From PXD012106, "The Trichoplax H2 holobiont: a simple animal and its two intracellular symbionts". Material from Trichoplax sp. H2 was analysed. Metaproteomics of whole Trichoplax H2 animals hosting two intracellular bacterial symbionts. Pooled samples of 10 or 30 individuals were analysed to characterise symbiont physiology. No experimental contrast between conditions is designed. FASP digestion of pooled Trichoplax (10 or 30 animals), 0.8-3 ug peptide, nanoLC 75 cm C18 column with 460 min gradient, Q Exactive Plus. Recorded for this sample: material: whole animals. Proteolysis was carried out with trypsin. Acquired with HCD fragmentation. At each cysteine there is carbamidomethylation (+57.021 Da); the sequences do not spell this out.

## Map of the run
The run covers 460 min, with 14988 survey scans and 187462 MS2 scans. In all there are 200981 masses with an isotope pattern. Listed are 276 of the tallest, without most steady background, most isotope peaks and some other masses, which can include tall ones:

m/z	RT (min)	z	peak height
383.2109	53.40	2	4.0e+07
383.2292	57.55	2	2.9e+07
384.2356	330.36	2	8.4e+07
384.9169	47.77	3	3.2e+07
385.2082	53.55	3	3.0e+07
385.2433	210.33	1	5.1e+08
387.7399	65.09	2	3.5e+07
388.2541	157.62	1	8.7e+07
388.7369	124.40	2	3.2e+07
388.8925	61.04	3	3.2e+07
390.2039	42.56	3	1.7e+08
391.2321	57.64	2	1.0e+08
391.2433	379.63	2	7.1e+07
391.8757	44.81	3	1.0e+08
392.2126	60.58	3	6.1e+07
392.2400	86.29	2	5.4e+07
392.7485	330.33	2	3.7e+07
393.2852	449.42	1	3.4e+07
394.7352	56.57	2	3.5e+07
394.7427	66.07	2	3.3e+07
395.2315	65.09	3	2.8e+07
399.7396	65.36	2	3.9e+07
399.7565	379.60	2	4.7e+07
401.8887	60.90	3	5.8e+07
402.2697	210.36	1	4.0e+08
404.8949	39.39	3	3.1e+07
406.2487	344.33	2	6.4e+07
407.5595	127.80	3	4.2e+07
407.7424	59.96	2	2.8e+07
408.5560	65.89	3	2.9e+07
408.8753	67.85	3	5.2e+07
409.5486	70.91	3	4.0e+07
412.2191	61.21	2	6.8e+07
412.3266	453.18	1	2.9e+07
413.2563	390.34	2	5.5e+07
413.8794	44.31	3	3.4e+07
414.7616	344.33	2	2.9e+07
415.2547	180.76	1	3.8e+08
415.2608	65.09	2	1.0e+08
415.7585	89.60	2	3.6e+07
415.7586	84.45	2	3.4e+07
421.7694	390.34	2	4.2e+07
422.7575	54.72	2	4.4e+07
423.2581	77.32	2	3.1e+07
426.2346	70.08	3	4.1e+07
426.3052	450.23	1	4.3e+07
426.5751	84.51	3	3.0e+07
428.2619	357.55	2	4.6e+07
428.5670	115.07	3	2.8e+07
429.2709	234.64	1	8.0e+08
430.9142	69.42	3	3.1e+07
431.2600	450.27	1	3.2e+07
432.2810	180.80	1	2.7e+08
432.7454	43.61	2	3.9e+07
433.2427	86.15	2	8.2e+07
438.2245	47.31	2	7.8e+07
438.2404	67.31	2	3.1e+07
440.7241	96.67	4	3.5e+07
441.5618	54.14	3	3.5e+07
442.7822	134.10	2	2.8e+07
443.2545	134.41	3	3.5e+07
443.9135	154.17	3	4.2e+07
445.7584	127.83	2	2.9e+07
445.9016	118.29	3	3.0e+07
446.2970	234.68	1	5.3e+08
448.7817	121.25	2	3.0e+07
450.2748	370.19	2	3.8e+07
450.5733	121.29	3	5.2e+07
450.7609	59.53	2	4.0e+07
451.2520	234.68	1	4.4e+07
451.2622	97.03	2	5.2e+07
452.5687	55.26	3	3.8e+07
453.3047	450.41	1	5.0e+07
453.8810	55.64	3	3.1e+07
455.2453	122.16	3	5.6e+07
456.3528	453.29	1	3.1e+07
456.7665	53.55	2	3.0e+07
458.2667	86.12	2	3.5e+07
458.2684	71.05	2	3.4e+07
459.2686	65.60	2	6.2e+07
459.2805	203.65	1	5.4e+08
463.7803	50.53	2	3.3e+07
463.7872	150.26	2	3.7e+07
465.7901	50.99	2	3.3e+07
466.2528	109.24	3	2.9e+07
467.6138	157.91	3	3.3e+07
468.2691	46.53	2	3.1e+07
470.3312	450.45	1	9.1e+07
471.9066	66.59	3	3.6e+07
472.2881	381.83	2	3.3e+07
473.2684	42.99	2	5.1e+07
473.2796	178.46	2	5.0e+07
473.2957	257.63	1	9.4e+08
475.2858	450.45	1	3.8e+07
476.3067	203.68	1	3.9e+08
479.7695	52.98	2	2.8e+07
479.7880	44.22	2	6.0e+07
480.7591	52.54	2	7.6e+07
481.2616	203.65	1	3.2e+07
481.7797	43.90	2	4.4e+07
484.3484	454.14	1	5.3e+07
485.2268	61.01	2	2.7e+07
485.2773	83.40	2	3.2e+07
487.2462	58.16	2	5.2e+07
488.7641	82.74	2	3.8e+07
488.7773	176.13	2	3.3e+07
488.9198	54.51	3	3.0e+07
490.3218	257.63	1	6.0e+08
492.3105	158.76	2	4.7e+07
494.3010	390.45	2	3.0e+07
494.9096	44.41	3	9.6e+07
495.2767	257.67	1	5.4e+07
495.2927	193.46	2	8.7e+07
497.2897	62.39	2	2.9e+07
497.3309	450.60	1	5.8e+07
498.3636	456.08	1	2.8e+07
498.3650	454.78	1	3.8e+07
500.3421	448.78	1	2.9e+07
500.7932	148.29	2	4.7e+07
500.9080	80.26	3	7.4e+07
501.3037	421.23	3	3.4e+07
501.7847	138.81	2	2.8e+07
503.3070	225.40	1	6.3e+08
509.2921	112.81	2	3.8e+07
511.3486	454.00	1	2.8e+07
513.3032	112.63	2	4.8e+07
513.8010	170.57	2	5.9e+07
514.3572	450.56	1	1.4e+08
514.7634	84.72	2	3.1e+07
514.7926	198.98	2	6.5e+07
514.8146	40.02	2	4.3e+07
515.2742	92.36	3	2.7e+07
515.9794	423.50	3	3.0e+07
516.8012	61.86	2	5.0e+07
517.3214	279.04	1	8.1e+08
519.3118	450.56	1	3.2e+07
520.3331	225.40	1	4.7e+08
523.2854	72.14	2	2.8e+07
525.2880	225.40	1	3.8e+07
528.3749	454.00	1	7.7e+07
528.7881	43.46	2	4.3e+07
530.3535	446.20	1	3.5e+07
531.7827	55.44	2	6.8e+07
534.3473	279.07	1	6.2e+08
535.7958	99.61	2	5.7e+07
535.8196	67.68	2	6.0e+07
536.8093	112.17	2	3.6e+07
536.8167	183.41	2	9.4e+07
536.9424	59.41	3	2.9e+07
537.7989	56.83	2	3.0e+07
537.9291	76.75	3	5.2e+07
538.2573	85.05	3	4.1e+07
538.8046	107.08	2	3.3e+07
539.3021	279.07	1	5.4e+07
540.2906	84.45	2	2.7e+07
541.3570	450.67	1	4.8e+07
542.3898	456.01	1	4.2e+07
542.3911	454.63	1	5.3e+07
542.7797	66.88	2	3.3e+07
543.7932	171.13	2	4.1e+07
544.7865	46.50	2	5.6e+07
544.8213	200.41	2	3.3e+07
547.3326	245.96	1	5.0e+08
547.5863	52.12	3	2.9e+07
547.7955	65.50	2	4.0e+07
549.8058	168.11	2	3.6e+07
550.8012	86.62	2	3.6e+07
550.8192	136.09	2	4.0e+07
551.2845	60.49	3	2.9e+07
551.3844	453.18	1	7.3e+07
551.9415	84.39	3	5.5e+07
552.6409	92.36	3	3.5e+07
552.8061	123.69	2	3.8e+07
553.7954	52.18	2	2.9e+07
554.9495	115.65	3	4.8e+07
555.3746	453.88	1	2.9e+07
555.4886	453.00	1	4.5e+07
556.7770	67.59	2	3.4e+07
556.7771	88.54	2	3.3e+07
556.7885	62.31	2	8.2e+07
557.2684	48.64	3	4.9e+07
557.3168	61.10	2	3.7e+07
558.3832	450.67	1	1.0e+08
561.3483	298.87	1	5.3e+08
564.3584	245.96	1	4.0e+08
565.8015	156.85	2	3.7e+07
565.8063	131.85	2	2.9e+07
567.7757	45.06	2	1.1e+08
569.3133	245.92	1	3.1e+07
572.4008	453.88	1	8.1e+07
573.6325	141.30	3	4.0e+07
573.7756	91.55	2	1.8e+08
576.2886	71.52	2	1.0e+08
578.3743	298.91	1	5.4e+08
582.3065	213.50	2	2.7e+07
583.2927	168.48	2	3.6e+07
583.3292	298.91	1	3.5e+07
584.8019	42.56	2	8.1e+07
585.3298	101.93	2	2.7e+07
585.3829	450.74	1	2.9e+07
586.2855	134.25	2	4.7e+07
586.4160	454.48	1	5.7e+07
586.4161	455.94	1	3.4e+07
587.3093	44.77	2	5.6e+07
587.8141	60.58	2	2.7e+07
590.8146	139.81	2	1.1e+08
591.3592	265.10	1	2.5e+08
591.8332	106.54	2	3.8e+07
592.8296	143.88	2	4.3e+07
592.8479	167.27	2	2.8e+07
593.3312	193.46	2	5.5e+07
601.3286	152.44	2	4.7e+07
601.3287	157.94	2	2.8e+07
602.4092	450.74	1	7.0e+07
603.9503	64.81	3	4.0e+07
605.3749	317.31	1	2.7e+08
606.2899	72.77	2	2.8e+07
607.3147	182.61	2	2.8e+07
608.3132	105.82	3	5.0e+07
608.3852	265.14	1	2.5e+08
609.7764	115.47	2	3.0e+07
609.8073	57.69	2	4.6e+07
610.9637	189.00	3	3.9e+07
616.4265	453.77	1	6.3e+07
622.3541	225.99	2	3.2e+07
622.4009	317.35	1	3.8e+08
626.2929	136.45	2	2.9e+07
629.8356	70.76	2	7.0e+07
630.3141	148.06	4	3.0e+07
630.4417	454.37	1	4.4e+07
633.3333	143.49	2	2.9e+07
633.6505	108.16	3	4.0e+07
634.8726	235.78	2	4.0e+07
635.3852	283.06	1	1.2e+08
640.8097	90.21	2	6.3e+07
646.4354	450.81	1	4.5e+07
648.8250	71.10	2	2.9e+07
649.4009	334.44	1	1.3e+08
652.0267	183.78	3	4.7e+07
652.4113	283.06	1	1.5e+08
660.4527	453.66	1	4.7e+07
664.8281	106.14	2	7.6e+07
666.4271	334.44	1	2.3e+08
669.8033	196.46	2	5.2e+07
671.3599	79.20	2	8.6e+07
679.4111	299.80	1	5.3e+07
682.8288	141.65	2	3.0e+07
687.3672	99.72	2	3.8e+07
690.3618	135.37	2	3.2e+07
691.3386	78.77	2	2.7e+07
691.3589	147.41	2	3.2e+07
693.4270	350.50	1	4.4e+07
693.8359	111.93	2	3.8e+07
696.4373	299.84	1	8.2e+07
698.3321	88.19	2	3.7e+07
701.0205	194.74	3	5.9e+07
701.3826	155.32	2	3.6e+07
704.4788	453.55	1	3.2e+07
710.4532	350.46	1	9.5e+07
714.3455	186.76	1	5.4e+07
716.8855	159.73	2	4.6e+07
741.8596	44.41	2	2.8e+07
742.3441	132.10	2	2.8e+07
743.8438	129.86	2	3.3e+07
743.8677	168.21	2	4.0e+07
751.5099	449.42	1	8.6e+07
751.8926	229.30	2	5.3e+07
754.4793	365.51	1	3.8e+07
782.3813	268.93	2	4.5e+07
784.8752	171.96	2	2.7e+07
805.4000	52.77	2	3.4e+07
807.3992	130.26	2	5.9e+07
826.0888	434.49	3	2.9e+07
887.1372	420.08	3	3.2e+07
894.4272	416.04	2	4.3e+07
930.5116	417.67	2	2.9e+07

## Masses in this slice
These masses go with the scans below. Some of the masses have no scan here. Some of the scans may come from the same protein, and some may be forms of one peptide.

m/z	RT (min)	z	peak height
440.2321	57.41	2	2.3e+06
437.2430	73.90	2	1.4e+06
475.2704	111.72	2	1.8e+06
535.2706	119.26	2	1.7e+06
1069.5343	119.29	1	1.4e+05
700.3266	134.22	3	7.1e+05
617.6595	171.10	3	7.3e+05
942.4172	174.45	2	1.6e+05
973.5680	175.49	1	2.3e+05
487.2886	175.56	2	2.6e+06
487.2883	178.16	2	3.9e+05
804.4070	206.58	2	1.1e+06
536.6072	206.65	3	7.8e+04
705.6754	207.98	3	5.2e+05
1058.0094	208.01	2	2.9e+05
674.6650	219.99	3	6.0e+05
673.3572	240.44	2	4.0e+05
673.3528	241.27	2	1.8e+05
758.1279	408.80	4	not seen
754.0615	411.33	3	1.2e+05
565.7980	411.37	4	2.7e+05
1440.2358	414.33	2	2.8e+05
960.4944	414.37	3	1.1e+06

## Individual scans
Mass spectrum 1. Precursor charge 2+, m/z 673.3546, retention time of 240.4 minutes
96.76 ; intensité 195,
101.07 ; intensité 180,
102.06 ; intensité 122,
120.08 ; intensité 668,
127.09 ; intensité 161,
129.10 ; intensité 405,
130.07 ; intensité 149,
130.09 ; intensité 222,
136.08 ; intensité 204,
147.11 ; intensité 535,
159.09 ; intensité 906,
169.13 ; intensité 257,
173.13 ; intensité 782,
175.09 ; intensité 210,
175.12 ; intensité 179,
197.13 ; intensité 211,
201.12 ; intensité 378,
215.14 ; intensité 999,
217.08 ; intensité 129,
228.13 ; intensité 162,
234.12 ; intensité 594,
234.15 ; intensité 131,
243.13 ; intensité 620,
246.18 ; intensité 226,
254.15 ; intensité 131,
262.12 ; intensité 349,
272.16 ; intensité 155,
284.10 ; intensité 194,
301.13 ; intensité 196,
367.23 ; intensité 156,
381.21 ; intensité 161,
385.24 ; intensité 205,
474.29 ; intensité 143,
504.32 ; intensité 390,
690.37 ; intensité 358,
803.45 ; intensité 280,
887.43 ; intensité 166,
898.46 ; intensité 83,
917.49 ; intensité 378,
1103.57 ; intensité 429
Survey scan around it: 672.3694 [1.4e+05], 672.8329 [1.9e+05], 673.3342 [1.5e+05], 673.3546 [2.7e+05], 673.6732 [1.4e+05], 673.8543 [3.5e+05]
Sequence: IEWNLSEDIVK
Reliability: 99%
Alternative assignments: nothing close
Protein: Choline/carnitine acyltransferase domain-containing protein (TRIADDRAFT_31807, B3S9R5, Trichoplax adhaerens)
Fragment matches:
immonium E: 102.06
y(1)-H2O: 129.10
y(1)-NH3: 130.09
y(1): 147.11
immonium W: 159.09
LS-CO internal: 173.13
LS internal: 201.12
a(2): 215.14
SE internal: 217.08
NL internal: 228.13
b(2): 243.13
y(2): 246.18
WN internal: 301.13
y(4): 474.29
y(6): 690.37
y(7): 803.45
y(8): 917.49
y(9): 1103.57

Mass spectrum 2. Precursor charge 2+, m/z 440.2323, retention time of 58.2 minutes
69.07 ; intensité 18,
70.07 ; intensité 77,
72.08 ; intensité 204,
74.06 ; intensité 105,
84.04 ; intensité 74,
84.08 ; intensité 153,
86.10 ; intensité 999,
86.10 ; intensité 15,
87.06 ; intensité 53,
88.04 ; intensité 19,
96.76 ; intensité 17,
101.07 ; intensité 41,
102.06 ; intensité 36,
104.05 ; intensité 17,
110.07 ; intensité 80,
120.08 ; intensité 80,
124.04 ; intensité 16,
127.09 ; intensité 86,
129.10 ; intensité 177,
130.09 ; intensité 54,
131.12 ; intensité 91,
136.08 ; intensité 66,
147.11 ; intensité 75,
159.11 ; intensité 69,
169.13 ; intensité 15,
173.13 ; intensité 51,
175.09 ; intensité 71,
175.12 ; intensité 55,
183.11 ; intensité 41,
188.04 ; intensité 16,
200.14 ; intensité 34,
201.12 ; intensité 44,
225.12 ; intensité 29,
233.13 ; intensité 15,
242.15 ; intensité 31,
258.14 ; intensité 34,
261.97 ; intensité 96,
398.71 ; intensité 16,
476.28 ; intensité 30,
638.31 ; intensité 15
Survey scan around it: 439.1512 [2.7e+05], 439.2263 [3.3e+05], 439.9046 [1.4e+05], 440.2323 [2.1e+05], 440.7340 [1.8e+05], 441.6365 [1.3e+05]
Sequence: LQDTFQK
Reliability: 45%
Alternative assignments: nothing close
Protein: Choline/carnitine acyltransferase domain-containing protein (TRIADDRAFT_31807, B3S9R5, Trichoplax adhaerens), if the peptide is right
Fragment matches:
immonium T: 74.06
immonium Q-NH3: 84.04
immonium K-NH3: 84.08
immonium L/I: 86.10
immonium D: 88.04
immonium Q: 101.07
immonium F: 120.08
y(1)-H2O: 129.10
y(1)-NH3: 130.09
y(1): 147.11
b(2)-NH3: 225.12
b(2): 242.15
y(2)-NH3: 258.14
y(5): 638.31

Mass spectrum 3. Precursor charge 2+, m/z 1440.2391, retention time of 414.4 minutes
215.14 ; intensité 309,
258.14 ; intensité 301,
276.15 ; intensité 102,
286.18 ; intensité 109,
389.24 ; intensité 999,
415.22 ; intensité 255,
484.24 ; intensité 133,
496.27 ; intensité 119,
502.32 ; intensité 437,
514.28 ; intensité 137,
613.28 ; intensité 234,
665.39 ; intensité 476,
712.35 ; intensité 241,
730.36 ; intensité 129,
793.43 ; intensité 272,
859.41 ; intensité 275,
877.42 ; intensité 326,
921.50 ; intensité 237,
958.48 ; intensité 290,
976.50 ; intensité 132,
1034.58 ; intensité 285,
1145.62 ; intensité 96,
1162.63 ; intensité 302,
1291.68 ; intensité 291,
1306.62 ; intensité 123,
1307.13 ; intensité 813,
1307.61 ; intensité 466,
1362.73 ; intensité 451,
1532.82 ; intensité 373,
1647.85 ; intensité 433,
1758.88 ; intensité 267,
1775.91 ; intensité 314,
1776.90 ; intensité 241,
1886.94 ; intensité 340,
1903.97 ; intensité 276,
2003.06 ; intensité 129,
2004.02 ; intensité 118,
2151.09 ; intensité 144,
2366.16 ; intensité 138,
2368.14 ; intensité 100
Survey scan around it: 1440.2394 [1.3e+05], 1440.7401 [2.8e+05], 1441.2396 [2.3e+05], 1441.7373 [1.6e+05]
Sequence: TLAEVSEFVQQDGLAEQIQQYILEK
Reliability: 99%
Alternative assignments: nothing close
Protein: Choline/carnitine acyltransferase domain-containing protein (TRIADDRAFT_31807, B3S9R5, Trichoplax adhaerens)
Fragment matches:
b(2): 215.14
y(2)-H2O: 258.14
y(2): 276.15
b(3): 286.18
y(3): 389.24
b(4): 415.22
b(5)-H2O: 496.27
y(4): 502.32
b(5): 514.28
y(5): 665.39
b(7)-H2O: 712.35
b(7): 730.36
y(6): 793.43
b(8)-H2O: 859.41
b(8): 877.42
y(7): 921.50
b(9)-H2O: 958.48
b(9): 976.50
y(8): 1034.58
y(9)-NH3: 1145.62
y(9): 1162.63
y(10): 1291.68
y(11): 1362.73
y(13): 1532.82
y(14): 1647.85
y(15)-NH3: 1758.88
y(15): 1775.91
y(16)-NH3: 1886.94
y(16): 1903.97
y(17): 2003.06
y(20): 2366.16

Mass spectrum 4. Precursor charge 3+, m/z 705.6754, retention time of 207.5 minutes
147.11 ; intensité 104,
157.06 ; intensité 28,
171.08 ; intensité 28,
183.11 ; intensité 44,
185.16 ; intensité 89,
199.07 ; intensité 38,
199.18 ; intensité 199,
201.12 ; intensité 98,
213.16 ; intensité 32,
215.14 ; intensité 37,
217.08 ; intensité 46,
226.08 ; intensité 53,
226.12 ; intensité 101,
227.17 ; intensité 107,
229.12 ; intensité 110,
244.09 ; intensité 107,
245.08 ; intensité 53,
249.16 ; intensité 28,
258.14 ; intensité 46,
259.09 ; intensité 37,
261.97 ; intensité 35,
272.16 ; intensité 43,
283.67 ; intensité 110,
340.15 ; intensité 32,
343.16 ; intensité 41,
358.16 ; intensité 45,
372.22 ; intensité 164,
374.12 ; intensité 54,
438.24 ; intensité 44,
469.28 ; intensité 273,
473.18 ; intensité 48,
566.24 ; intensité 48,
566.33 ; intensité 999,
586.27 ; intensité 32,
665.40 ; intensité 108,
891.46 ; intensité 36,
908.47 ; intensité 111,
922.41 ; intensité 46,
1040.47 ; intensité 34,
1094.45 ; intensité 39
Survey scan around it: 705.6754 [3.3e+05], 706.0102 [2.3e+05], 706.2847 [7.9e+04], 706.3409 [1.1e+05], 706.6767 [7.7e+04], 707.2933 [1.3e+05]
Sequence: IDEEVSEEYLNEVPPPQK
Reliability: 99%
Alternative assignments: nothing close
Protein: Choline/carnitine acyltransferase domain-containing protein (TRIADDRAFT_31807, B3S9R5, Trichoplax adhaerens)
Fragment matches:
y(1): 147.11
SE-H2O internal: 199.07
a(2): 201.12
SE internal: 217.08
NE-H2O internal: 226.08
PQ internal: 226.12
b(2): 229.12
NE internal: 244.09
DE internal: 245.08
y(2)-NH3: 258.14
EE internal: 259.09
y(5)^2: 283.67
b(3)-H2O: 340.15
NEV internal: 343.16
b(3): 358.16
y(3): 372.22
DEE internal: 374.12
y(4): 469.28
DEEV internal: 473.18
y(5): 566.33
b(5): 586.27
y(6): 665.40
y(8)-NH3: 891.46
y(8): 908.47
b(9): 1094.45

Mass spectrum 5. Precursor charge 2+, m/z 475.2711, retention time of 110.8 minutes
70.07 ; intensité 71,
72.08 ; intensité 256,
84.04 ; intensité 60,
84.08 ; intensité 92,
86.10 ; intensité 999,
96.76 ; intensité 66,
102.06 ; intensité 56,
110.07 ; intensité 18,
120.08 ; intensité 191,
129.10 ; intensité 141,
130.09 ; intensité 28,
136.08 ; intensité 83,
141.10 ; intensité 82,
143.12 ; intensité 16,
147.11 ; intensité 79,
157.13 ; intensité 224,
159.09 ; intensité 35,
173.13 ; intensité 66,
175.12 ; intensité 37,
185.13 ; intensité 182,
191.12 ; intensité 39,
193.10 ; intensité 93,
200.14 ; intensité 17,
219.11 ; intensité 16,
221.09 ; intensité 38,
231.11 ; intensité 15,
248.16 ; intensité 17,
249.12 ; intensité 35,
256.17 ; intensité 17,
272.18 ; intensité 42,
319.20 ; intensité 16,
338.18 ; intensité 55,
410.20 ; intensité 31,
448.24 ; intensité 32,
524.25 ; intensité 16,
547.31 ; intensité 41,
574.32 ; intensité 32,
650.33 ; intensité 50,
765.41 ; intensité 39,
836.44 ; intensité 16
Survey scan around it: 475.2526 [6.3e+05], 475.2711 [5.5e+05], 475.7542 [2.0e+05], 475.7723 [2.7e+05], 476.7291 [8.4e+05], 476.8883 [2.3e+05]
Sequence: LAAFVEATK
Reliability: 99%
Alternative assignments: nothing close
Protein: Choline/carnitine acyltransferase domain-containing protein (TRIADDRAFT_31807, B3S9R5, Trichoplax adhaerens)
Fragment matches:
immonium V: 72.08
immonium E-H2O: 84.04
immonium K-NH3: 84.08
immonium L/I: 86.10
immonium E: 102.06
immonium F: 120.08
y(1)-H2O: 129.10
y(1)-NH3: 130.09
y(1): 147.11
a(2): 157.13
b(2): 185.13
AF-CO internal: 191.12
AF internal: 219.11
y(2): 248.16
b(3): 256.17
y(3): 319.20
y(4): 448.24
y(5): 547.31
y(7): 765.41

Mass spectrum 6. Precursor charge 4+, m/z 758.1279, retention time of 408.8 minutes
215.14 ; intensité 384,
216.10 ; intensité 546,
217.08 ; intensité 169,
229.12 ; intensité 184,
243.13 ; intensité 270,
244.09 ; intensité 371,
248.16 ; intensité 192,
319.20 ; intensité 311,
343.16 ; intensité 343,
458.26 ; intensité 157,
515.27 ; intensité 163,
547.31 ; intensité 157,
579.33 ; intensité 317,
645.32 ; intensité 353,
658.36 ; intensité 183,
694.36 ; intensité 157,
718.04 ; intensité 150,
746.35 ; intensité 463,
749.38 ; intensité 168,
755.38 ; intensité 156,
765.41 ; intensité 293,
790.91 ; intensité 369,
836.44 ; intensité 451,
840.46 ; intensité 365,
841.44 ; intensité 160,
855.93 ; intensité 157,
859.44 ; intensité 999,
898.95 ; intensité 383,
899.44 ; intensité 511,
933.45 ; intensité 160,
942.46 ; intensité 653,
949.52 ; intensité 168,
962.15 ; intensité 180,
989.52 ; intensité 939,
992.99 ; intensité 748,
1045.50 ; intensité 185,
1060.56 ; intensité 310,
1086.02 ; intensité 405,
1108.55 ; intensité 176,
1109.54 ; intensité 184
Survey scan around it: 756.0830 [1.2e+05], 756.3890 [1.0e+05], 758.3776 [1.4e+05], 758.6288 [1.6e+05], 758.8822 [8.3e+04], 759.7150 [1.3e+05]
Relative to scan 5, the neutral mass is about 2079.95 Da heavier. Recurring here: that scan's y(2), y(3), y(5) and y(7).
Sequence: SKELCQIWTSSEATDSEKLAAFVEATK
Reliability: 99%
Alternative assignments: nothing close
Protein: Choline/carnitine acyltransferase domain-containing protein (TRIADDRAFT_31807, B3S9R5, Trichoplax adhaerens)
Fragment matches:
EL-CO internal: 215.14
SE internal: 217.08
VE internal: 229.12
EL internal: 243.13
y(2): 248.16
y(3): 319.20
b(4): 458.26
y(5): 547.31
b(6): 746.35
y(14)^2: 755.38
y(7): 765.41
y(15)^2: 790.91
y(8): 836.44
b(7)-H2O: 841.44
b(7): 859.44
y(17)^2: 898.95
y(17)^2 isotope: 899.44
y(18)-H2O^2: 933.45
y(18)^2: 942.46
y(9): 949.52
y(19)^2: 992.99
b(8): 1045.50
y(20)^2: 1086.02

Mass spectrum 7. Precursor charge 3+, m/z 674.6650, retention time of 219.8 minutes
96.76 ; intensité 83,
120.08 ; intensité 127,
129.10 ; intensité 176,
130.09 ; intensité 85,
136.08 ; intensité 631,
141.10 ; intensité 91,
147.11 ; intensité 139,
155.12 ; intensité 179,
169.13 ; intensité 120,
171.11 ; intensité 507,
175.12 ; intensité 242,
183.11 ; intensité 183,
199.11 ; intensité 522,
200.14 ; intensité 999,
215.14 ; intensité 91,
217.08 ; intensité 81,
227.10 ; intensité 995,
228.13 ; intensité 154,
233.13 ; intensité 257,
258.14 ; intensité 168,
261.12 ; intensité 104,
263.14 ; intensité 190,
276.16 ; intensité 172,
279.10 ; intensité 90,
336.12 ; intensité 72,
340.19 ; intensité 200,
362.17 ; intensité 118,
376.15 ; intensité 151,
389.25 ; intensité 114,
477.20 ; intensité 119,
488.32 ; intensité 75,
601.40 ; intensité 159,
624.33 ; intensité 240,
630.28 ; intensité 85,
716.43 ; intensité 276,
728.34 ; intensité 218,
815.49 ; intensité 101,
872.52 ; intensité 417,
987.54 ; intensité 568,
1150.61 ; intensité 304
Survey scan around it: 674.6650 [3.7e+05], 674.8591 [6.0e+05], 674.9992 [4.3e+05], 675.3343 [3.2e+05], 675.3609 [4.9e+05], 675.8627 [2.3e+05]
Sequence: NLPEIPVGPDHADYLDEK
Reliability: 90%
Alternative assignments: nothing close
Protein: Choline/carnitine acyltransferase domain-containing protein (TRIADDRAFT_31807, B3S9R5, Trichoplax adhaerens)
Fragment matches:
y(1)-H2O: 129.10
y(1)-NH3: 130.09
immonium Y: 136.08
y(1): 147.11
a(2): 200.14
b(2): 228.13
y(2)-H2O: 258.14
y(2): 276.16
LPE internal: 340.19
y(11)^2: 630.28
y(13)^2: 728.34
Further peaks fit a co-eluting peptide: TPYDGVDLVTIR, charge 2, m/z 674.86; its peaks: y(1) 175.12, b(2) 199.11, b(3) 362.17, b(4) 477.20, y(4) 488.32, y(5) 601.40, y(6) 716.43, y(7) 815.49, y(8) 872.52, y(9) 987.54, y(10) 1150.61

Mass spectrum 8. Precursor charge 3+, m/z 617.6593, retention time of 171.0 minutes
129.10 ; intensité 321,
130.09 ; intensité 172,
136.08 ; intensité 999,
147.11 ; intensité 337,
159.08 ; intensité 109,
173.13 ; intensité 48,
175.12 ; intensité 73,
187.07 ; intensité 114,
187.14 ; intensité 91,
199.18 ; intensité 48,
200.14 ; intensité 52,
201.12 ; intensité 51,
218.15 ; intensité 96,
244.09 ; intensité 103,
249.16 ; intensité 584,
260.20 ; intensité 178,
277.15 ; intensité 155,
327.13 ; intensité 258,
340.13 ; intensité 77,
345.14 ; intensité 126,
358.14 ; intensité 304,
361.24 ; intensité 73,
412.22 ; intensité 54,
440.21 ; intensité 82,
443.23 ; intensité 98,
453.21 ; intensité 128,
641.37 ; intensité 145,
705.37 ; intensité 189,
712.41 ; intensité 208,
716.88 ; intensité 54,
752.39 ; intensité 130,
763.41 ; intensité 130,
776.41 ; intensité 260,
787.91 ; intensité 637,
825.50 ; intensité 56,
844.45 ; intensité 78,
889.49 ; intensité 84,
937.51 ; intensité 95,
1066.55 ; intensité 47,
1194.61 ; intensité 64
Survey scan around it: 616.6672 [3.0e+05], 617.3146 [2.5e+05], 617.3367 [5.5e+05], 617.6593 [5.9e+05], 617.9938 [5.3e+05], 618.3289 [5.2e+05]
Sequence: YLAAVRPLVDDEQYAK
Reliability: 90%
Alternative assignments: nothing close
Protein: Choline/carnitine acyltransferase domain-containing protein (TRIADDRAFT_31807, B3S9R5, Trichoplax adhaerens)
Fragment matches:
y(1)-H2O: 129.10
y(1)-NH3: 130.09
immonium Y: 136.08
y(1): 147.11
y(2)-H2O: 200.14
y(2)-NH3: 201.12
y(2): 218.15
a(2): 249.16
b(2): 277.15
y(12)^2: 716.88
y(13)^2: 752.39
y(14)^2: 787.91
y(15)^2: 844.45

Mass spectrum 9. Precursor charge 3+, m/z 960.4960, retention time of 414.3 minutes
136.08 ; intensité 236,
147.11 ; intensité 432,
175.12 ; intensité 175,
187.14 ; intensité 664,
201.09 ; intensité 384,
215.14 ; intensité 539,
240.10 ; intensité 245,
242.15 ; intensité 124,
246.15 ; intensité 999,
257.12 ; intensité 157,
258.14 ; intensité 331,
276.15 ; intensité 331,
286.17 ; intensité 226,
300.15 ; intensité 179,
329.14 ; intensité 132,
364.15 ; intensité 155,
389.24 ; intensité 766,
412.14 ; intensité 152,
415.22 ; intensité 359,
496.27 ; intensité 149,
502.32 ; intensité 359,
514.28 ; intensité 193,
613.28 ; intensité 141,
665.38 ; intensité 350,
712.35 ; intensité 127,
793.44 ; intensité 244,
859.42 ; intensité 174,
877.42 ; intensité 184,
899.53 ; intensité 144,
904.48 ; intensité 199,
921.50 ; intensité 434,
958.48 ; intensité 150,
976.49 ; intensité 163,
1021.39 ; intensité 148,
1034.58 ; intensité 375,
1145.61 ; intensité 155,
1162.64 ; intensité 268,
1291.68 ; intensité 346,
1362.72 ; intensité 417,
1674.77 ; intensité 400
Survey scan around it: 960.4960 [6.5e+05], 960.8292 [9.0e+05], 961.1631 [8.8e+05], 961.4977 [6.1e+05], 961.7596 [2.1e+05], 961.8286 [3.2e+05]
Same neutral mass as scan 3, in a different charge state and at about the same time. Recurring here: that scan's y(4), y(5), y(6), y(7), y(8), y(9), y(10) and y(11).
Sequence: TLAEVSEFVQQDGLAEQIQQYILEK
Reliability: 99%
Alternative assignments: nothing close
Protein: Choline/carnitine acyltransferase domain-containing protein (TRIADDRAFT_31807, B3S9R5, Trichoplax adhaerens)
Fragment matches:
immonium Y: 136.08
y(1): 147.11
a(2): 187.14
AE internal: 201.09
b(2): 215.14
QI internal: 242.15
QQ internal: 257.12
y(2)-H2O: 258.14
y(2): 276.15
b(3): 286.17
AEV internal: 300.15
AEQ internal: 329.14
SEF internal: 364.15
y(3): 389.24
b(4): 415.22
b(5)-H2O: 496.27
y(4): 502.32
b(5): 514.28
y(5): 665.38
b(7)-H2O: 712.35
y(6): 793.44
b(8)-H2O: 859.42
b(8): 877.42
y(7)-NH3: 904.48
y(7): 921.50
b(9)-H2O: 958.48
b(9): 976.49
y(8): 1034.58
y(9)-NH3: 1145.61
y(9): 1162.64
y(10): 1291.68
y(11): 1362.72

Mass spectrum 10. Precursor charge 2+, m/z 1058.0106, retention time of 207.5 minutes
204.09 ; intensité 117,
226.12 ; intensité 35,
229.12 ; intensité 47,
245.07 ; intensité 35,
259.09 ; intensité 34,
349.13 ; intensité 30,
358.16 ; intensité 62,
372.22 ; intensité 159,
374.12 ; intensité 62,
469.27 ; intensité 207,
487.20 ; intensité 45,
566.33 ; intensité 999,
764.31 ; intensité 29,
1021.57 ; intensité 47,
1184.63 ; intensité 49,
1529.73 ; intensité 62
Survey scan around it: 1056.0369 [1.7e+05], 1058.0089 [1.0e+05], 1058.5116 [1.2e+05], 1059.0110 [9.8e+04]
Same neutral mass as scan 4, at another charge and at about the same time. The peaks in common include scan 4's b(2), b(3), y(3), y(4) and y(5).
Sequence: IDEEVSEEYLNEVPPPQK
Reliability: 99%
Alternative assignments: nothing close
Protein: Choline/carnitine acyltransferase domain-containing protein (TRIADDRAFT_31807, B3S9R5, Trichoplax adhaerens)
Fragment matches:
PQ internal: 226.12
b(2): 229.12
DE internal: 245.07
EE internal: 259.09
b(3): 358.16
y(3): 372.22
DEE internal: 374.12
y(4): 469.27
b(4): 487.20
y(5): 566.33
y(9): 1021.57
y(10): 1184.63
y(13): 1529.73

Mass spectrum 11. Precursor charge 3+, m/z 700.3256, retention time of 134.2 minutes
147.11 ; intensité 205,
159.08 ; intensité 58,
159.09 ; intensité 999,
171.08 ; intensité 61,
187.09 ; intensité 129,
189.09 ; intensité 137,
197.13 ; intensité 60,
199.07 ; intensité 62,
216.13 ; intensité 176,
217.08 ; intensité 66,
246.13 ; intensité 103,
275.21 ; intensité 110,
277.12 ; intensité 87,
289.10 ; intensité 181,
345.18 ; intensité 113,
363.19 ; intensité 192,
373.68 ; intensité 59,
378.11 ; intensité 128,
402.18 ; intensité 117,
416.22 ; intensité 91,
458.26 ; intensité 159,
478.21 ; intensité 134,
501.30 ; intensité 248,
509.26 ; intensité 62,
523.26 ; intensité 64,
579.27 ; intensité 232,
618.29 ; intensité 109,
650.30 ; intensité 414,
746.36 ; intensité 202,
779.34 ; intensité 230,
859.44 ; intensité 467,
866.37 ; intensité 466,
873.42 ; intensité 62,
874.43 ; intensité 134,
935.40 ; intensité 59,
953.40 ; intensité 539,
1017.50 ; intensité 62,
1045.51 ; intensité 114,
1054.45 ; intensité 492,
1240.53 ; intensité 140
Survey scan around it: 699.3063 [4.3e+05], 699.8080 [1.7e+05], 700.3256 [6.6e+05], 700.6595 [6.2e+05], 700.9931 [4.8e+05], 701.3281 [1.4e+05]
Compared with scan 6, the neutral mass is about 930.53 Da lighter. Recurring here: that scan's b(4), b(6), b(7) and b(8).
Sequence: SKELCQIWTSSEATDSEK
Reliability: 99%
Alternative assignments: nothing close
Protein: Choline/carnitine acyltransferase domain-containing protein (TRIADDRAFT_31807, B3S9R5, Trichoplax adhaerens)
Fragment matches:
y(1): 147.11
immonium W: 159.09
TS-H2O internal: 171.08
TS internal: 189.09
SE-H2O internal: 199.07
b(2): 216.13
SE internal: 217.08
CQ internal: 289.10
b(3): 345.18
y(3): 363.19
b(6)^2: 373.68
LCQ internal: 402.18
b(4): 458.26
y(4): 478.21
b(8)^2: 523.26
y(5): 579.27
b(5): 618.29
y(6): 650.30
b(6): 746.36
y(7): 779.34
b(7): 859.44
y(8): 866.37
y(9)-H2O: 935.40
y(9): 953.40
b(8): 1045.51
y(10): 1054.45
y(11): 1240.53

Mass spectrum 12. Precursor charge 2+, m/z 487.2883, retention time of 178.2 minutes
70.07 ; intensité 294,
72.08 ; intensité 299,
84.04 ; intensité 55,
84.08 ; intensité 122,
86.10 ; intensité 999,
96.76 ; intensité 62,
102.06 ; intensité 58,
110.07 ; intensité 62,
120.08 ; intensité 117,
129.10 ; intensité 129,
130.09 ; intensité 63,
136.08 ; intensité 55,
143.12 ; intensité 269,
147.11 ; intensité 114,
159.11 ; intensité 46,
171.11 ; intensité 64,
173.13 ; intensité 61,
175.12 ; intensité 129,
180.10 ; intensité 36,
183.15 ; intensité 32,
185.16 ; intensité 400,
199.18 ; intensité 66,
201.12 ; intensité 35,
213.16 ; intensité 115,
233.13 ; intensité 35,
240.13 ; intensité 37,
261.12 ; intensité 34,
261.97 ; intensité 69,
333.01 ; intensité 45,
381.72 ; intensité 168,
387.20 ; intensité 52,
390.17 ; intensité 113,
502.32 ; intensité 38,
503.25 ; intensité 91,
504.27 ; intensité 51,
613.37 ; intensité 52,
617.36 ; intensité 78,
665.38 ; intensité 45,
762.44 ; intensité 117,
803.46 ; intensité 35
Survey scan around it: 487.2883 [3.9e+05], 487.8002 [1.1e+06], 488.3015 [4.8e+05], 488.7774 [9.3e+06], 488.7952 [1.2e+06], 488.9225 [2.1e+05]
Sequence: GISVLSLER
Reliability: 99%
Alternative assignments: nothing close
Protein: Choline/carnitine acyltransferase domain-containing protein (TRIADDRAFT_31807, B3S9R5, Trichoplax adhaerens)
Fragment matches:
immonium V: 72.08
immonium E-H2O: 84.04
immonium L/I: 86.10
immonium E: 102.06
a(2): 143.12
b(2): 171.11
IS-CO internal: 173.13
y(1): 175.12
VL-CO internal: 185.16
IS internal: 201.12
VL internal: 213.16
b(3)-H2O: 240.13
y(4): 504.27
y(5): 617.36
y(7): 803.46

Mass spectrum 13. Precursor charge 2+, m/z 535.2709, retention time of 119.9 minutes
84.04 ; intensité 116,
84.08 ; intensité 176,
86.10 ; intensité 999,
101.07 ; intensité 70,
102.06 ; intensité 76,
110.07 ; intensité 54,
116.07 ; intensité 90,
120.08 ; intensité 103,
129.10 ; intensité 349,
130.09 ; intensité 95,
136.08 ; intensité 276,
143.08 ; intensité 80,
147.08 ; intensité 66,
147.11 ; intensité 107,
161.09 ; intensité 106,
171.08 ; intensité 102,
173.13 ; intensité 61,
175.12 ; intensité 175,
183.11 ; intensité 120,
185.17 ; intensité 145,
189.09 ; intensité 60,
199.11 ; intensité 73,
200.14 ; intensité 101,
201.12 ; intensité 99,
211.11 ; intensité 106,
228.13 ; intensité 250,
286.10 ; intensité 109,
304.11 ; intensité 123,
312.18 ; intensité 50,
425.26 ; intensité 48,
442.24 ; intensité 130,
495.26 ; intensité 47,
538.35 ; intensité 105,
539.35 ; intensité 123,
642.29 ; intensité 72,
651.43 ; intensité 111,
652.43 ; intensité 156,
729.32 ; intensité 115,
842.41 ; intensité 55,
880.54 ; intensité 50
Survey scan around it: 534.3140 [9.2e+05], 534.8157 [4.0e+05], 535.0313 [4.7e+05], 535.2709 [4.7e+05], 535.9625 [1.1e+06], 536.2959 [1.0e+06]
Sequence: LNISCSTFK
Reliability: 99%
Alternative assignments: nothing close
Protein: Choline/carnitine acyltransferase domain-containing protein (TRIADDRAFT_31807, B3S9R5, Trichoplax adhaerens)
Fragment matches:
immonium K-NH3: 84.08
immonium L/I: 86.10
immonium F: 120.08
y(1)-H2O: 129.10
y(1)-NH3: 130.09
y(1): 147.11
a(2): 200.14
b(2)-NH3: 211.11
b(2): 228.13
y(5): 642.29
y(6): 729.32
y(7): 842.41
Further peaks fit a co-eluting peptide: STDIILIHR, charge 2, m/z 534.31; its peaks: y(1) 175.12, b(2) 189.09, b(3) 304.11, y(2) 312.18, y(3) 425.26, y(4) 538.35, y(5) 651.43

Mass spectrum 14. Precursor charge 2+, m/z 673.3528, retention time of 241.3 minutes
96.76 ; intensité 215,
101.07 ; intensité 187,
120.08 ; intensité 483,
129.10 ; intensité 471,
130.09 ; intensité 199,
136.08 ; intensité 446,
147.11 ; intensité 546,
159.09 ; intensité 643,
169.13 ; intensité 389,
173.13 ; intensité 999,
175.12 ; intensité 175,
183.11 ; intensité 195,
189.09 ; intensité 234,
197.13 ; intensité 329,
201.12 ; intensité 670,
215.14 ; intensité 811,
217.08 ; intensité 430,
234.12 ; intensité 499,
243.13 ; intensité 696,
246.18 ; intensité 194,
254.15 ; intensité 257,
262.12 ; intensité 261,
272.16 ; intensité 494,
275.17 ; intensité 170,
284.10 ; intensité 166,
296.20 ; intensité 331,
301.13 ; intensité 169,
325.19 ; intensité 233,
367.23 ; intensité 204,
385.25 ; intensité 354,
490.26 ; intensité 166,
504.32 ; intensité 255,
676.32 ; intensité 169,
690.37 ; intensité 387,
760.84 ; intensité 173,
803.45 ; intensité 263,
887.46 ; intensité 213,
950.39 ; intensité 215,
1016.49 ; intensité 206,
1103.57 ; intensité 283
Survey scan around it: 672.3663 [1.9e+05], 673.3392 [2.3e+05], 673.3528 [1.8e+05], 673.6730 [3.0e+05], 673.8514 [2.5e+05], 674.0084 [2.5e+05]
The same precursor as scan 1. Shared peaks include scan 1's b(2), y(1), y(2), y(6), y(7) and y(9).
Sequence: IEWNLSEDIVK
Reliability: 99%
Alternative assignments: nothing close
Protein: Choline/carnitine acyltransferase domain-containing protein (TRIADDRAFT_31807, B3S9R5, Trichoplax adhaerens)
Fragment matches:
y(1)-H2O: 129.10
y(1)-NH3: 130.09
y(1): 147.11
immonium W: 159.09
a(2): 215.14
b(2): 243.13
y(2): 246.18
y(6): 690.37
y(7): 803.45
y(9): 1103.57

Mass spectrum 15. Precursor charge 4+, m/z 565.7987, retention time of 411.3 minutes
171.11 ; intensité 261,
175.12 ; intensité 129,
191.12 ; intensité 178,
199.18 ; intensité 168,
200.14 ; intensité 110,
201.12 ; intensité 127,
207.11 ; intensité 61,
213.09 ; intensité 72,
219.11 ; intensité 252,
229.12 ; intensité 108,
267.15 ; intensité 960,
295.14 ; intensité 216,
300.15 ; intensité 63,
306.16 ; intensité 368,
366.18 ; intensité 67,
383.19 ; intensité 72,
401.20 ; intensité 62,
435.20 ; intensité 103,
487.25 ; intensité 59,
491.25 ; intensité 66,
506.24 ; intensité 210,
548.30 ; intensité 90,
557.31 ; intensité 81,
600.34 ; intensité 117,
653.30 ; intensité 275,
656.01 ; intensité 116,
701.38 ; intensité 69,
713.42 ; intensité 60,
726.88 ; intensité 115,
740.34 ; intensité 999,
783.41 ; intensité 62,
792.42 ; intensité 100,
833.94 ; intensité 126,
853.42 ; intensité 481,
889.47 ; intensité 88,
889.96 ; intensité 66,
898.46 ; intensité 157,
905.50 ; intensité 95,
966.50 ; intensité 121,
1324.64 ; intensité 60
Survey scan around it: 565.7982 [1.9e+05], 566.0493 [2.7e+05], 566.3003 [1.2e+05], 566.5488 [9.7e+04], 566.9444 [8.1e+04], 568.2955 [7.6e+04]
Sequence: FFAVETIKDDKLISFAEMR
Reliability: 99%
Alternative assignments: nothing close
Protein: Choline/carnitine acyltransferase domain-containing protein (TRIADDRAFT_31807, B3S9R5, Trichoplax adhaerens)
Fragment matches:
AV internal: 171.11
y(1): 175.12
FA-CO internal: 191.12
IS internal: 201.12
FA internal: 219.11
VE internal: 229.12
a(2): 267.15
b(2): 295.14
AVE internal: 300.15
y(2): 306.16
b(3): 366.18
AVET internal: 401.20
y(3): 435.20
KDDK internal: 487.25
y(4): 506.24
y(5): 653.30
y(17)^3: 656.01
y(12)^2: 726.88
y(6): 740.34
y(13)^2: 783.41
y(14)^2: 833.94
y(7): 853.42
y(15)-NH3^2: 889.96
y(15)^2: 898.46
y(8): 966.50
y(11): 1324.64

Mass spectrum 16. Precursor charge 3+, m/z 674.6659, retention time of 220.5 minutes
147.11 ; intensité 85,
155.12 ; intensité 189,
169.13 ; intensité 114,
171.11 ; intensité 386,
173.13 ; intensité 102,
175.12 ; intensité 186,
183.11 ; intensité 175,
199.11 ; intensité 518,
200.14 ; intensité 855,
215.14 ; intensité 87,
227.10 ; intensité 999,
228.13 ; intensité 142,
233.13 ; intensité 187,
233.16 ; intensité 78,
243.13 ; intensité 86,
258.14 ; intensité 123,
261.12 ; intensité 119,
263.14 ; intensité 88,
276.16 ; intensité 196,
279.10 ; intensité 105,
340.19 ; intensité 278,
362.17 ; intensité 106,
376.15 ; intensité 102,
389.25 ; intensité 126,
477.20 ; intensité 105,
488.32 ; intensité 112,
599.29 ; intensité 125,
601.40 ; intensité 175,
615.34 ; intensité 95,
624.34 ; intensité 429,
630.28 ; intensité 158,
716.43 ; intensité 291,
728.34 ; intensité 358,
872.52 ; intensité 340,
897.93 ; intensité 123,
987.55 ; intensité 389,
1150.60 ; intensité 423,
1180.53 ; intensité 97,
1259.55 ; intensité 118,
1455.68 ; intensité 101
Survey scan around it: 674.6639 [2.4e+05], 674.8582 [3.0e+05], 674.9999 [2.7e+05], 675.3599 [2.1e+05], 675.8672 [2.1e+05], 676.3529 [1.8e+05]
The same precursor as scan 7. The peaks in common include scan 7's b(2), y(1), y(2), y(11)^2 and y(13)^2.
Sequence: NLPEIPVGPDHADYLDEK
Reliability: 90%
Alternative assignments: nothing close
Protein: Choline/carnitine acyltransferase domain-containing protein (TRIADDRAFT_31807, B3S9R5, Trichoplax adhaerens)
Fragment matches:
y(1): 147.11
a(2): 200.14
b(2): 228.13
y(2)-H2O: 258.14
y(2): 276.16
LPE internal: 340.19
y(11)^2: 630.28
y(13)^2: 728.34
y(16)^2: 897.93
y(11): 1259.55
y(13): 1455.68
Further peaks fit a co-eluting peptide: TPYDGVDLVTIR, charge 2, m/z 674.86; its peaks: y(1) 175.12, b(2) 199.11, b(3) 362.17, y(3) 389.25, b(4) 477.20, y(4) 488.32, y(5) 601.40, y(6) 716.43, y(8) 872.52, y(9) 987.55, y(10) 1150.60

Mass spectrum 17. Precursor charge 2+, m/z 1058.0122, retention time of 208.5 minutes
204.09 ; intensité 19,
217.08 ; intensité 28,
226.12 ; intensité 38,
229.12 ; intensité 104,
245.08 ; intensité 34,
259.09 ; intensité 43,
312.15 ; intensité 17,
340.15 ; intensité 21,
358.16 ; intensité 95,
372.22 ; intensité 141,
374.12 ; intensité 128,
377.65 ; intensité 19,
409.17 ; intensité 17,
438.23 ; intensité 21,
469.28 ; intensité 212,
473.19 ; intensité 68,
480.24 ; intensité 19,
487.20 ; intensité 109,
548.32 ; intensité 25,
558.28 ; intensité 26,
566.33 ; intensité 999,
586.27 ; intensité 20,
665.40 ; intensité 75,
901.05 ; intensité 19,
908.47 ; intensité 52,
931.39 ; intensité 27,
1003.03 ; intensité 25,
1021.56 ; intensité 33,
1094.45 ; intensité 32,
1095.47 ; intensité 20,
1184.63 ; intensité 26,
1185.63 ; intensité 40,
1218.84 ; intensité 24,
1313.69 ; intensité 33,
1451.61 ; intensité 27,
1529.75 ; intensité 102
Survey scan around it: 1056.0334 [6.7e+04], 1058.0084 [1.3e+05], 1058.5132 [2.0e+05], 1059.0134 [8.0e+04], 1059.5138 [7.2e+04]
The same precursor as scan 10. Shared peaks include that scan's b(3), b(4), y(3), y(4), y(5), y(9), y(10) and y(13).
Sequence: IDEEVSEEYLNEVPPPQK
Reliability: 99%
Alternative assignments: nothing close
Protein: Choline/carnitine acyltransferase domain-containing protein (TRIADDRAFT_31807, B3S9R5, Trichoplax adhaerens)
Fragment matches:
SE internal: 217.08
PQ internal: 226.12
b(2): 229.12
DE internal: 245.08
EE internal: 259.09
b(3)-H2O: 340.15
b(3): 358.16
y(3): 372.22
DEE internal: 374.12
y(4): 469.28
DEEV internal: 473.19
b(4): 487.20
a(5): 558.28
y(5): 566.33
b(5): 586.27
y(6): 665.40
y(8): 908.47
b(8): 931.39
y(9): 1021.56
b(9): 1094.45
y(10): 1184.63
y(11): 1313.69
y(13): 1529.75

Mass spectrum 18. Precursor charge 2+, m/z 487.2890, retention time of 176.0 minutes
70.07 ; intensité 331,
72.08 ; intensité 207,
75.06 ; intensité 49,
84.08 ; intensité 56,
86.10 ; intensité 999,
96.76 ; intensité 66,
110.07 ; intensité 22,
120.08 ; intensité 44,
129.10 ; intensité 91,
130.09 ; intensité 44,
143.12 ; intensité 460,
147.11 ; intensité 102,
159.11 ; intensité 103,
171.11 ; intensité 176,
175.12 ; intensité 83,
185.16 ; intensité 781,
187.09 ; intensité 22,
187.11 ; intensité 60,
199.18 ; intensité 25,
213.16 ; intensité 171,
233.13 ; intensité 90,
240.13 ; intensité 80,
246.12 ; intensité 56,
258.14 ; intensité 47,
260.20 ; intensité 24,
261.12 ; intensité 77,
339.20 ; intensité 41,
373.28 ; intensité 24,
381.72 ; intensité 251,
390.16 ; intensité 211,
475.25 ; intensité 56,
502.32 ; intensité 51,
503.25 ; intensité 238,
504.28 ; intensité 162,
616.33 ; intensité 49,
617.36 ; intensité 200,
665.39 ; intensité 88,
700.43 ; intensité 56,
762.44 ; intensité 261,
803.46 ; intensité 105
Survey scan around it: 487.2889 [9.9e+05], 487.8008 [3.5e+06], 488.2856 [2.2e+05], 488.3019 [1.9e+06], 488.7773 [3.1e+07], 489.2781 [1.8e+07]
The same precursor as scan 12, but 2 min earlier. Recurring here: that scan's b(2), y(1), y(4), y(5) and y(7).
Sequence: GISVLSLER
Reliability: 99%
Alternative assignments: nothing close
Protein: Choline/carnitine acyltransferase domain-containing protein (TRIADDRAFT_31807, B3S9R5, Trichoplax adhaerens)
Fragment matches:
immonium V: 72.08
immonium L/I: 86.10
a(2): 143.12
SV-CO internal: 159.11
b(2): 171.11
y(1): 175.12
VL-CO internal: 185.16
SV internal: 187.11
VL internal: 213.16
b(3)-H2O: 240.13
b(3): 258.14
b(4)-H2O: 339.20
y(4): 504.28
y(5): 617.36
y(7): 803.46

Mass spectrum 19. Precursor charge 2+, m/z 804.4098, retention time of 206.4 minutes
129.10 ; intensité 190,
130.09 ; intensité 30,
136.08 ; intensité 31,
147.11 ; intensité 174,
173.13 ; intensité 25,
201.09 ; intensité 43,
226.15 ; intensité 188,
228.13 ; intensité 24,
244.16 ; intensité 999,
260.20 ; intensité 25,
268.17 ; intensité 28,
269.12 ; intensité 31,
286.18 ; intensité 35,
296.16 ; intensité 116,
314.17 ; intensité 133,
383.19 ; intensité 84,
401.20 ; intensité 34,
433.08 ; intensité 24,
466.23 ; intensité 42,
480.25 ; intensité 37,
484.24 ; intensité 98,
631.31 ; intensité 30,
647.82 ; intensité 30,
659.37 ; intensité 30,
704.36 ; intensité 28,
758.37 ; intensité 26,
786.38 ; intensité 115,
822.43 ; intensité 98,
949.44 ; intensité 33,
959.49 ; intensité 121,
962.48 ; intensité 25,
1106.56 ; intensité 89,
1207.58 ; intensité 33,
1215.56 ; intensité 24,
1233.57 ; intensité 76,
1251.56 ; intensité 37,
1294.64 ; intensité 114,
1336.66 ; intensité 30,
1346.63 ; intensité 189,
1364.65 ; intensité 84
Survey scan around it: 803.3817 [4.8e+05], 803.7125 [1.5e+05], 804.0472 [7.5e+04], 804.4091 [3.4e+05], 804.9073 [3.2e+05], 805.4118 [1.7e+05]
Sequence: (+42.01)-ASLSTFHYQSSLPK
Reliability: 99%
Alternative assignments: nothing close
Protein: Choline/carnitine acyltransferase domain-containing protein (TRIADDRAFT_31807, B3S9R5, Trichoplax adhaerens)
Fragment matches:
y(1)-H2O: 129.10
y(1)-NH3: 130.09
immonium Y: 136.08
y(1): 147.11
b(2): 201.09
y(2)-H2O: 226.15
y(2): 244.16
a(3): 286.18
b(3)-H2O: 296.16
b(3): 314.17
b(4)-H2O: 383.19
b(4): 401.20
y(8)^2: 480.25
b(5)-H2O: 484.24
b(6)-H2O: 631.31
y(11)^2: 647.82
y(6): 659.37
y(12)^2: 704.36
b(7): 786.38
y(7): 822.43
b(8): 949.44
y(8): 959.49
y(9): 1106.56
b(11): 1251.56
y(11): 1294.64
a(12): 1336.66
b(12)-H2O: 1346.63
b(12): 1364.65

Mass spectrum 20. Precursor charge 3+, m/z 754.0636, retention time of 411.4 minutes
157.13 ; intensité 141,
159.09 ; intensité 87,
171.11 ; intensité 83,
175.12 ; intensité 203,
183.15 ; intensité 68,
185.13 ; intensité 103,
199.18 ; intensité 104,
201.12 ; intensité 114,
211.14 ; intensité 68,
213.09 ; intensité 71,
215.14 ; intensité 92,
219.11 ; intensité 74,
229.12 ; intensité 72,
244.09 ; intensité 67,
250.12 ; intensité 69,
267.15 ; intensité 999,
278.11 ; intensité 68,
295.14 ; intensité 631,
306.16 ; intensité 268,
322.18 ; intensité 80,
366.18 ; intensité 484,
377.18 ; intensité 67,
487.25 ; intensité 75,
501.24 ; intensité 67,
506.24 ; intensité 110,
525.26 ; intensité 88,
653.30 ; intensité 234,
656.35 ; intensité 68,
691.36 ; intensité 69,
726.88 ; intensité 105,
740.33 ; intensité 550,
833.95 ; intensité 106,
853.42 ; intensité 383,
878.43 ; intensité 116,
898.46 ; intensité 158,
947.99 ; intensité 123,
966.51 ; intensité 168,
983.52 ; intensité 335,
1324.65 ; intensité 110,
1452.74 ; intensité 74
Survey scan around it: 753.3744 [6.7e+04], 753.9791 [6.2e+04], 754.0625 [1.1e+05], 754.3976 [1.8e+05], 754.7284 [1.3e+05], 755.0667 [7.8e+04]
Same neutral mass as scan 15, at another charge and at about the same time. Recurring here: scan 15's y(5), y(6), y(7), y(8), y(11), y(12)^2, y(14)^2 and y(15)^2.
Sequence: FFAVETIKDDKLISFAEMR
Reliability: 99%
Alternative assignments: nothing close
Protein: Choline/carnitine acyltransferase domain-containing protein (TRIADDRAFT_31807, B3S9R5, Trichoplax adhaerens)
Fragment matches:
AV internal: 171.11
y(1): 175.12
IS internal: 201.12
TI internal: 215.14
FA internal: 219.11
VE internal: 229.12
a(2): 267.15
b(2): 295.14
y(2): 306.16
b(3): 366.18
KDDK internal: 487.25
y(4): 506.24
y(5): 653.30
y(12)^2: 726.88
y(6): 740.33
y(14)^2: 833.95
y(7): 853.42
y(15)^2: 898.46
y(16)^2: 947.99
y(8): 966.51
y(17)^2: 983.52
y(11): 1324.65
y(12): 1452.74

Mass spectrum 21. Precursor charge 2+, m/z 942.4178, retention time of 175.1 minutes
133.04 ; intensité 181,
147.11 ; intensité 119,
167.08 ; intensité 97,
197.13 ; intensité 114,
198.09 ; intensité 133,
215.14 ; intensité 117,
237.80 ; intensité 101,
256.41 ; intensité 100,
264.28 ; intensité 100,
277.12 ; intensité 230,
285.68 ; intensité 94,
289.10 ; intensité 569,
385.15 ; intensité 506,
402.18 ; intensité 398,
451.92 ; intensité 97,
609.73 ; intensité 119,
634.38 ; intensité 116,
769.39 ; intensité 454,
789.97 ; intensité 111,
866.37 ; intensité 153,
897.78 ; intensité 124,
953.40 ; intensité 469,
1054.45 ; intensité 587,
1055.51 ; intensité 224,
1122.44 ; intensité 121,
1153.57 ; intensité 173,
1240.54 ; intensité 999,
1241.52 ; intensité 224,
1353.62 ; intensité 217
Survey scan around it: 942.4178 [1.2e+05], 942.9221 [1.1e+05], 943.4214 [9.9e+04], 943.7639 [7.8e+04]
Relative to scan 11, this peptide measures about 215.13 Da lighter. The peaks in common include that scan's y(1), y(8), y(9), y(10) and y(11).
Sequence: ELCQIWTSSEATDSEK
Reliability: 90%
Alternative assignments: nothing close
Protein: Choline/carnitine acyltransferase domain-containing protein (TRIADDRAFT_31807, B3S9R5, Trichoplax adhaerens)
Fragment matches:
immonium C(cam): 133.04
y(1): 147.11
a(2): 215.14
CQ internal: 289.10
b(3)-H2O: 385.15
LCQ internal: 402.18
y(8): 866.37
y(9): 953.40
y(10): 1054.45
y(11): 1240.54
y(12): 1353.62

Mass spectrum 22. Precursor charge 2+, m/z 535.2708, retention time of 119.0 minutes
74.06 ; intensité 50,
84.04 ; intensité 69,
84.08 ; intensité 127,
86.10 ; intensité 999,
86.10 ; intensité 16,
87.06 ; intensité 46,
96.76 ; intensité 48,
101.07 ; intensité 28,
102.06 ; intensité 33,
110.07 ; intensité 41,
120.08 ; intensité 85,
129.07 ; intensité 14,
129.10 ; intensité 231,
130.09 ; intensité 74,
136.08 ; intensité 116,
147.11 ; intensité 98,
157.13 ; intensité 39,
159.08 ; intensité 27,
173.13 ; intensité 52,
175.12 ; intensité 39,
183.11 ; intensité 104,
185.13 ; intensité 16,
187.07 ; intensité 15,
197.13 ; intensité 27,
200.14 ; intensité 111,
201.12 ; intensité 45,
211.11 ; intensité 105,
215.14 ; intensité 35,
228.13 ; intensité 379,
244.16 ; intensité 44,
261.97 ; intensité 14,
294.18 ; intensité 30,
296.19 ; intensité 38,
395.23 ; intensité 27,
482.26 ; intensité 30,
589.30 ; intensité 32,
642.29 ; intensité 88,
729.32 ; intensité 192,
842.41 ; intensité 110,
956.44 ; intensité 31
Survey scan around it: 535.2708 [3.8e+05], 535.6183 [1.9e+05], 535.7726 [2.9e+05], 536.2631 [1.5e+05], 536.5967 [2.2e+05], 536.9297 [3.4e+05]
Same precursor as scan 13. Shared peaks include scan 13's b(2), y(1), y(5), y(6) and y(7).
Sequence: LNISCSTFK
Reliability: 99%
Alternative assignments: nothing close
Protein: Choline/carnitine acyltransferase domain-containing protein (TRIADDRAFT_31807, B3S9R5, Trichoplax adhaerens)
Fragment matches:
immonium T: 74.06
immonium K-NH3: 84.08
immonium L/I: 86.10
immonium N: 87.06
immonium F: 120.08
y(1)-H2O: 129.10
y(1)-NH3: 130.09
y(1): 147.11
IS-CO internal: 173.13
IS-H2O internal: 183.11
a(2): 200.14
IS internal: 201.12
b(2)-NH3: 211.11
b(2): 228.13
y(2): 294.18
y(3): 395.23
y(4): 482.26
y(5): 642.29
y(6): 729.32
y(7): 842.41
y(8): 956.44

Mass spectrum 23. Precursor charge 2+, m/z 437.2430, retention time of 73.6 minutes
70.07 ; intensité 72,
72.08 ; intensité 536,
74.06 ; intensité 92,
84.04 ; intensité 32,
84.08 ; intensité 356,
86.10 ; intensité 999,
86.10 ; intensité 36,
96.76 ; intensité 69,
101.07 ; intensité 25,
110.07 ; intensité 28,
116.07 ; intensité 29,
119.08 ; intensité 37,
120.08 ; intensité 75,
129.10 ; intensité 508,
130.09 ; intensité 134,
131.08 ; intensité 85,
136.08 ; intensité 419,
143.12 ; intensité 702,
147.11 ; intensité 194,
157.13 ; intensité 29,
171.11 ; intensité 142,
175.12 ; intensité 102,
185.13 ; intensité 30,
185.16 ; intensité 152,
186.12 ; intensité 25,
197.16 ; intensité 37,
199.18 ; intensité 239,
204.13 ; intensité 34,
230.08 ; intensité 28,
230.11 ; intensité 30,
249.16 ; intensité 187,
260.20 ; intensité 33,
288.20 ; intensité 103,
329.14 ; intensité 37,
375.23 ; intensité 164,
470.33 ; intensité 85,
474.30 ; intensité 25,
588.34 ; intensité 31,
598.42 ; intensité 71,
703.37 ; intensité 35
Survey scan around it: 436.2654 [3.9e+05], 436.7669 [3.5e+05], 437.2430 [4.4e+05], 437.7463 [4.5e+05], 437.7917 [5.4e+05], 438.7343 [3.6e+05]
Sequence: AVDNVLSR
Reliability: 75%
Alternative assignments: nothing close
Protein: Choline/carnitine acyltransferase domain-containing protein (TRIADDRAFT_31807, B3S9R5, Trichoplax adhaerens), if the peptide is right
Fragment matches:
immonium V: 72.08
immonium L/I: 86.10
a(2): 143.12
b(2): 171.11
y(1): 175.12
DN internal: 230.08
VDN internal: 329.14
y(3): 375.23
y(4): 474.30
y(5): 588.34
y(6): 703.37

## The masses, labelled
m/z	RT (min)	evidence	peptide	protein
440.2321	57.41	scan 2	LQDTFQK (only a guess)	Choline/carnitine acyltransferase domain-containing protein (B3S9R5), if the peptide is right
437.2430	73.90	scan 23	AVDNVLSR (uncertain)	Choline/carnitine acyltransferase domain-containing protein (B3S9R5), if the peptide is right
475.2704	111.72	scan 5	LAAFVEATK	Choline/carnitine acyltransferase domain-containing protein (B3S9R5)
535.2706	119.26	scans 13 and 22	LNISCSTFK	Choline/carnitine acyltransferase domain-containing protein (B3S9R5)
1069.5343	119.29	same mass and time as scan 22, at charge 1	LNISCSTFK	Choline/carnitine acyltransferase domain-containing protein (B3S9R5)
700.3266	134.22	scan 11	SKELCQIWTSSEATDSEK	Choline/carnitine acyltransferase domain-containing protein (B3S9R5)
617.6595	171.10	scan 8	YLAAVRPLVDDEQYAK	Choline/carnitine acyltransferase domain-containing protein (B3S9R5)
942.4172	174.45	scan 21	ELCQIWTSSEATDSEK	Choline/carnitine acyltransferase domain-containing protein (B3S9R5)
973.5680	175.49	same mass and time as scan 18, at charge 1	GISVLSLER	Choline/carnitine acyltransferase domain-containing protein (B3S9R5)
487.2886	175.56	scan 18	GISVLSLER	Choline/carnitine acyltransferase domain-containing protein (B3S9R5)
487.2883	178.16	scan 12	GISVLSLER	Choline/carnitine acyltransferase domain-containing protein (B3S9R5)
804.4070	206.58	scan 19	(+42.01)-ASLSTFHYQSSLPK	Choline/carnitine acyltransferase domain-containing protein (B3S9R5)
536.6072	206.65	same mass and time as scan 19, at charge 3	(+42.01)-ASLSTFHYQSSLPK	Choline/carnitine acyltransferase domain-containing protein (B3S9R5)
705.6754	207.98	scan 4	IDEEVSEEYLNEVPPPQK	Choline/carnitine acyltransferase domain-containing protein (B3S9R5)
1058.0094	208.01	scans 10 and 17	IDEEVSEEYLNEVPPPQK	Choline/carnitine acyltransferase domain-containing protein (B3S9R5)
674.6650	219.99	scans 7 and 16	NLPEIPVGPDHADYLDEK	Choline/carnitine acyltransferase domain-containing protein (B3S9R5)
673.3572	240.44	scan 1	IEWNLSEDIVK	Choline/carnitine acyltransferase domain-containing protein (B3S9R5)
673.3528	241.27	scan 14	IEWNLSEDIVK	Choline/carnitine acyltransferase domain-containing protein (B3S9R5)
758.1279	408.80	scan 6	SKELCQIWTSSEATDSEKLAAFVEATK	Choline/carnitine acyltransferase domain-containing protein (B3S9R5)
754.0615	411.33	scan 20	FFAVETIKDDKLISFAEMR	Choline/carnitine acyltransferase domain-containing protein (B3S9R5)
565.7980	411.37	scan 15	FFAVETIKDDKLISFAEMR	Choline/carnitine acyltransferase domain-containing protein (B3S9R5)
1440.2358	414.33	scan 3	TLAEVSEFVQQDGLAEQIQQYILEK	Choline/carnitine acyltransferase domain-containing protein (B3S9R5)
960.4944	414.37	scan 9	TLAEVSEFVQQDGLAEQIQQYILEK	Choline/carnitine acyltransferase domain-containing protein (B3S9R5)

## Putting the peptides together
- Scans 1, 3, 4, 5, 6, 7, 8, 9, 10, 11, 12, 13, 14, 15, 16, 17, 18, 19, 20, 21 and 22: 13 peptides of Choline/carnitine acyltransferase domain-containing protein (TRIADDRAFT_31807, B3S9R5, Trichoplax adhaerens). These scans cover residues 2-15, 28-68, 190-208, 259-285, 352-380, 464-490 and 574-582 of its 615 residues. Scans 2 and 23 may belong here too.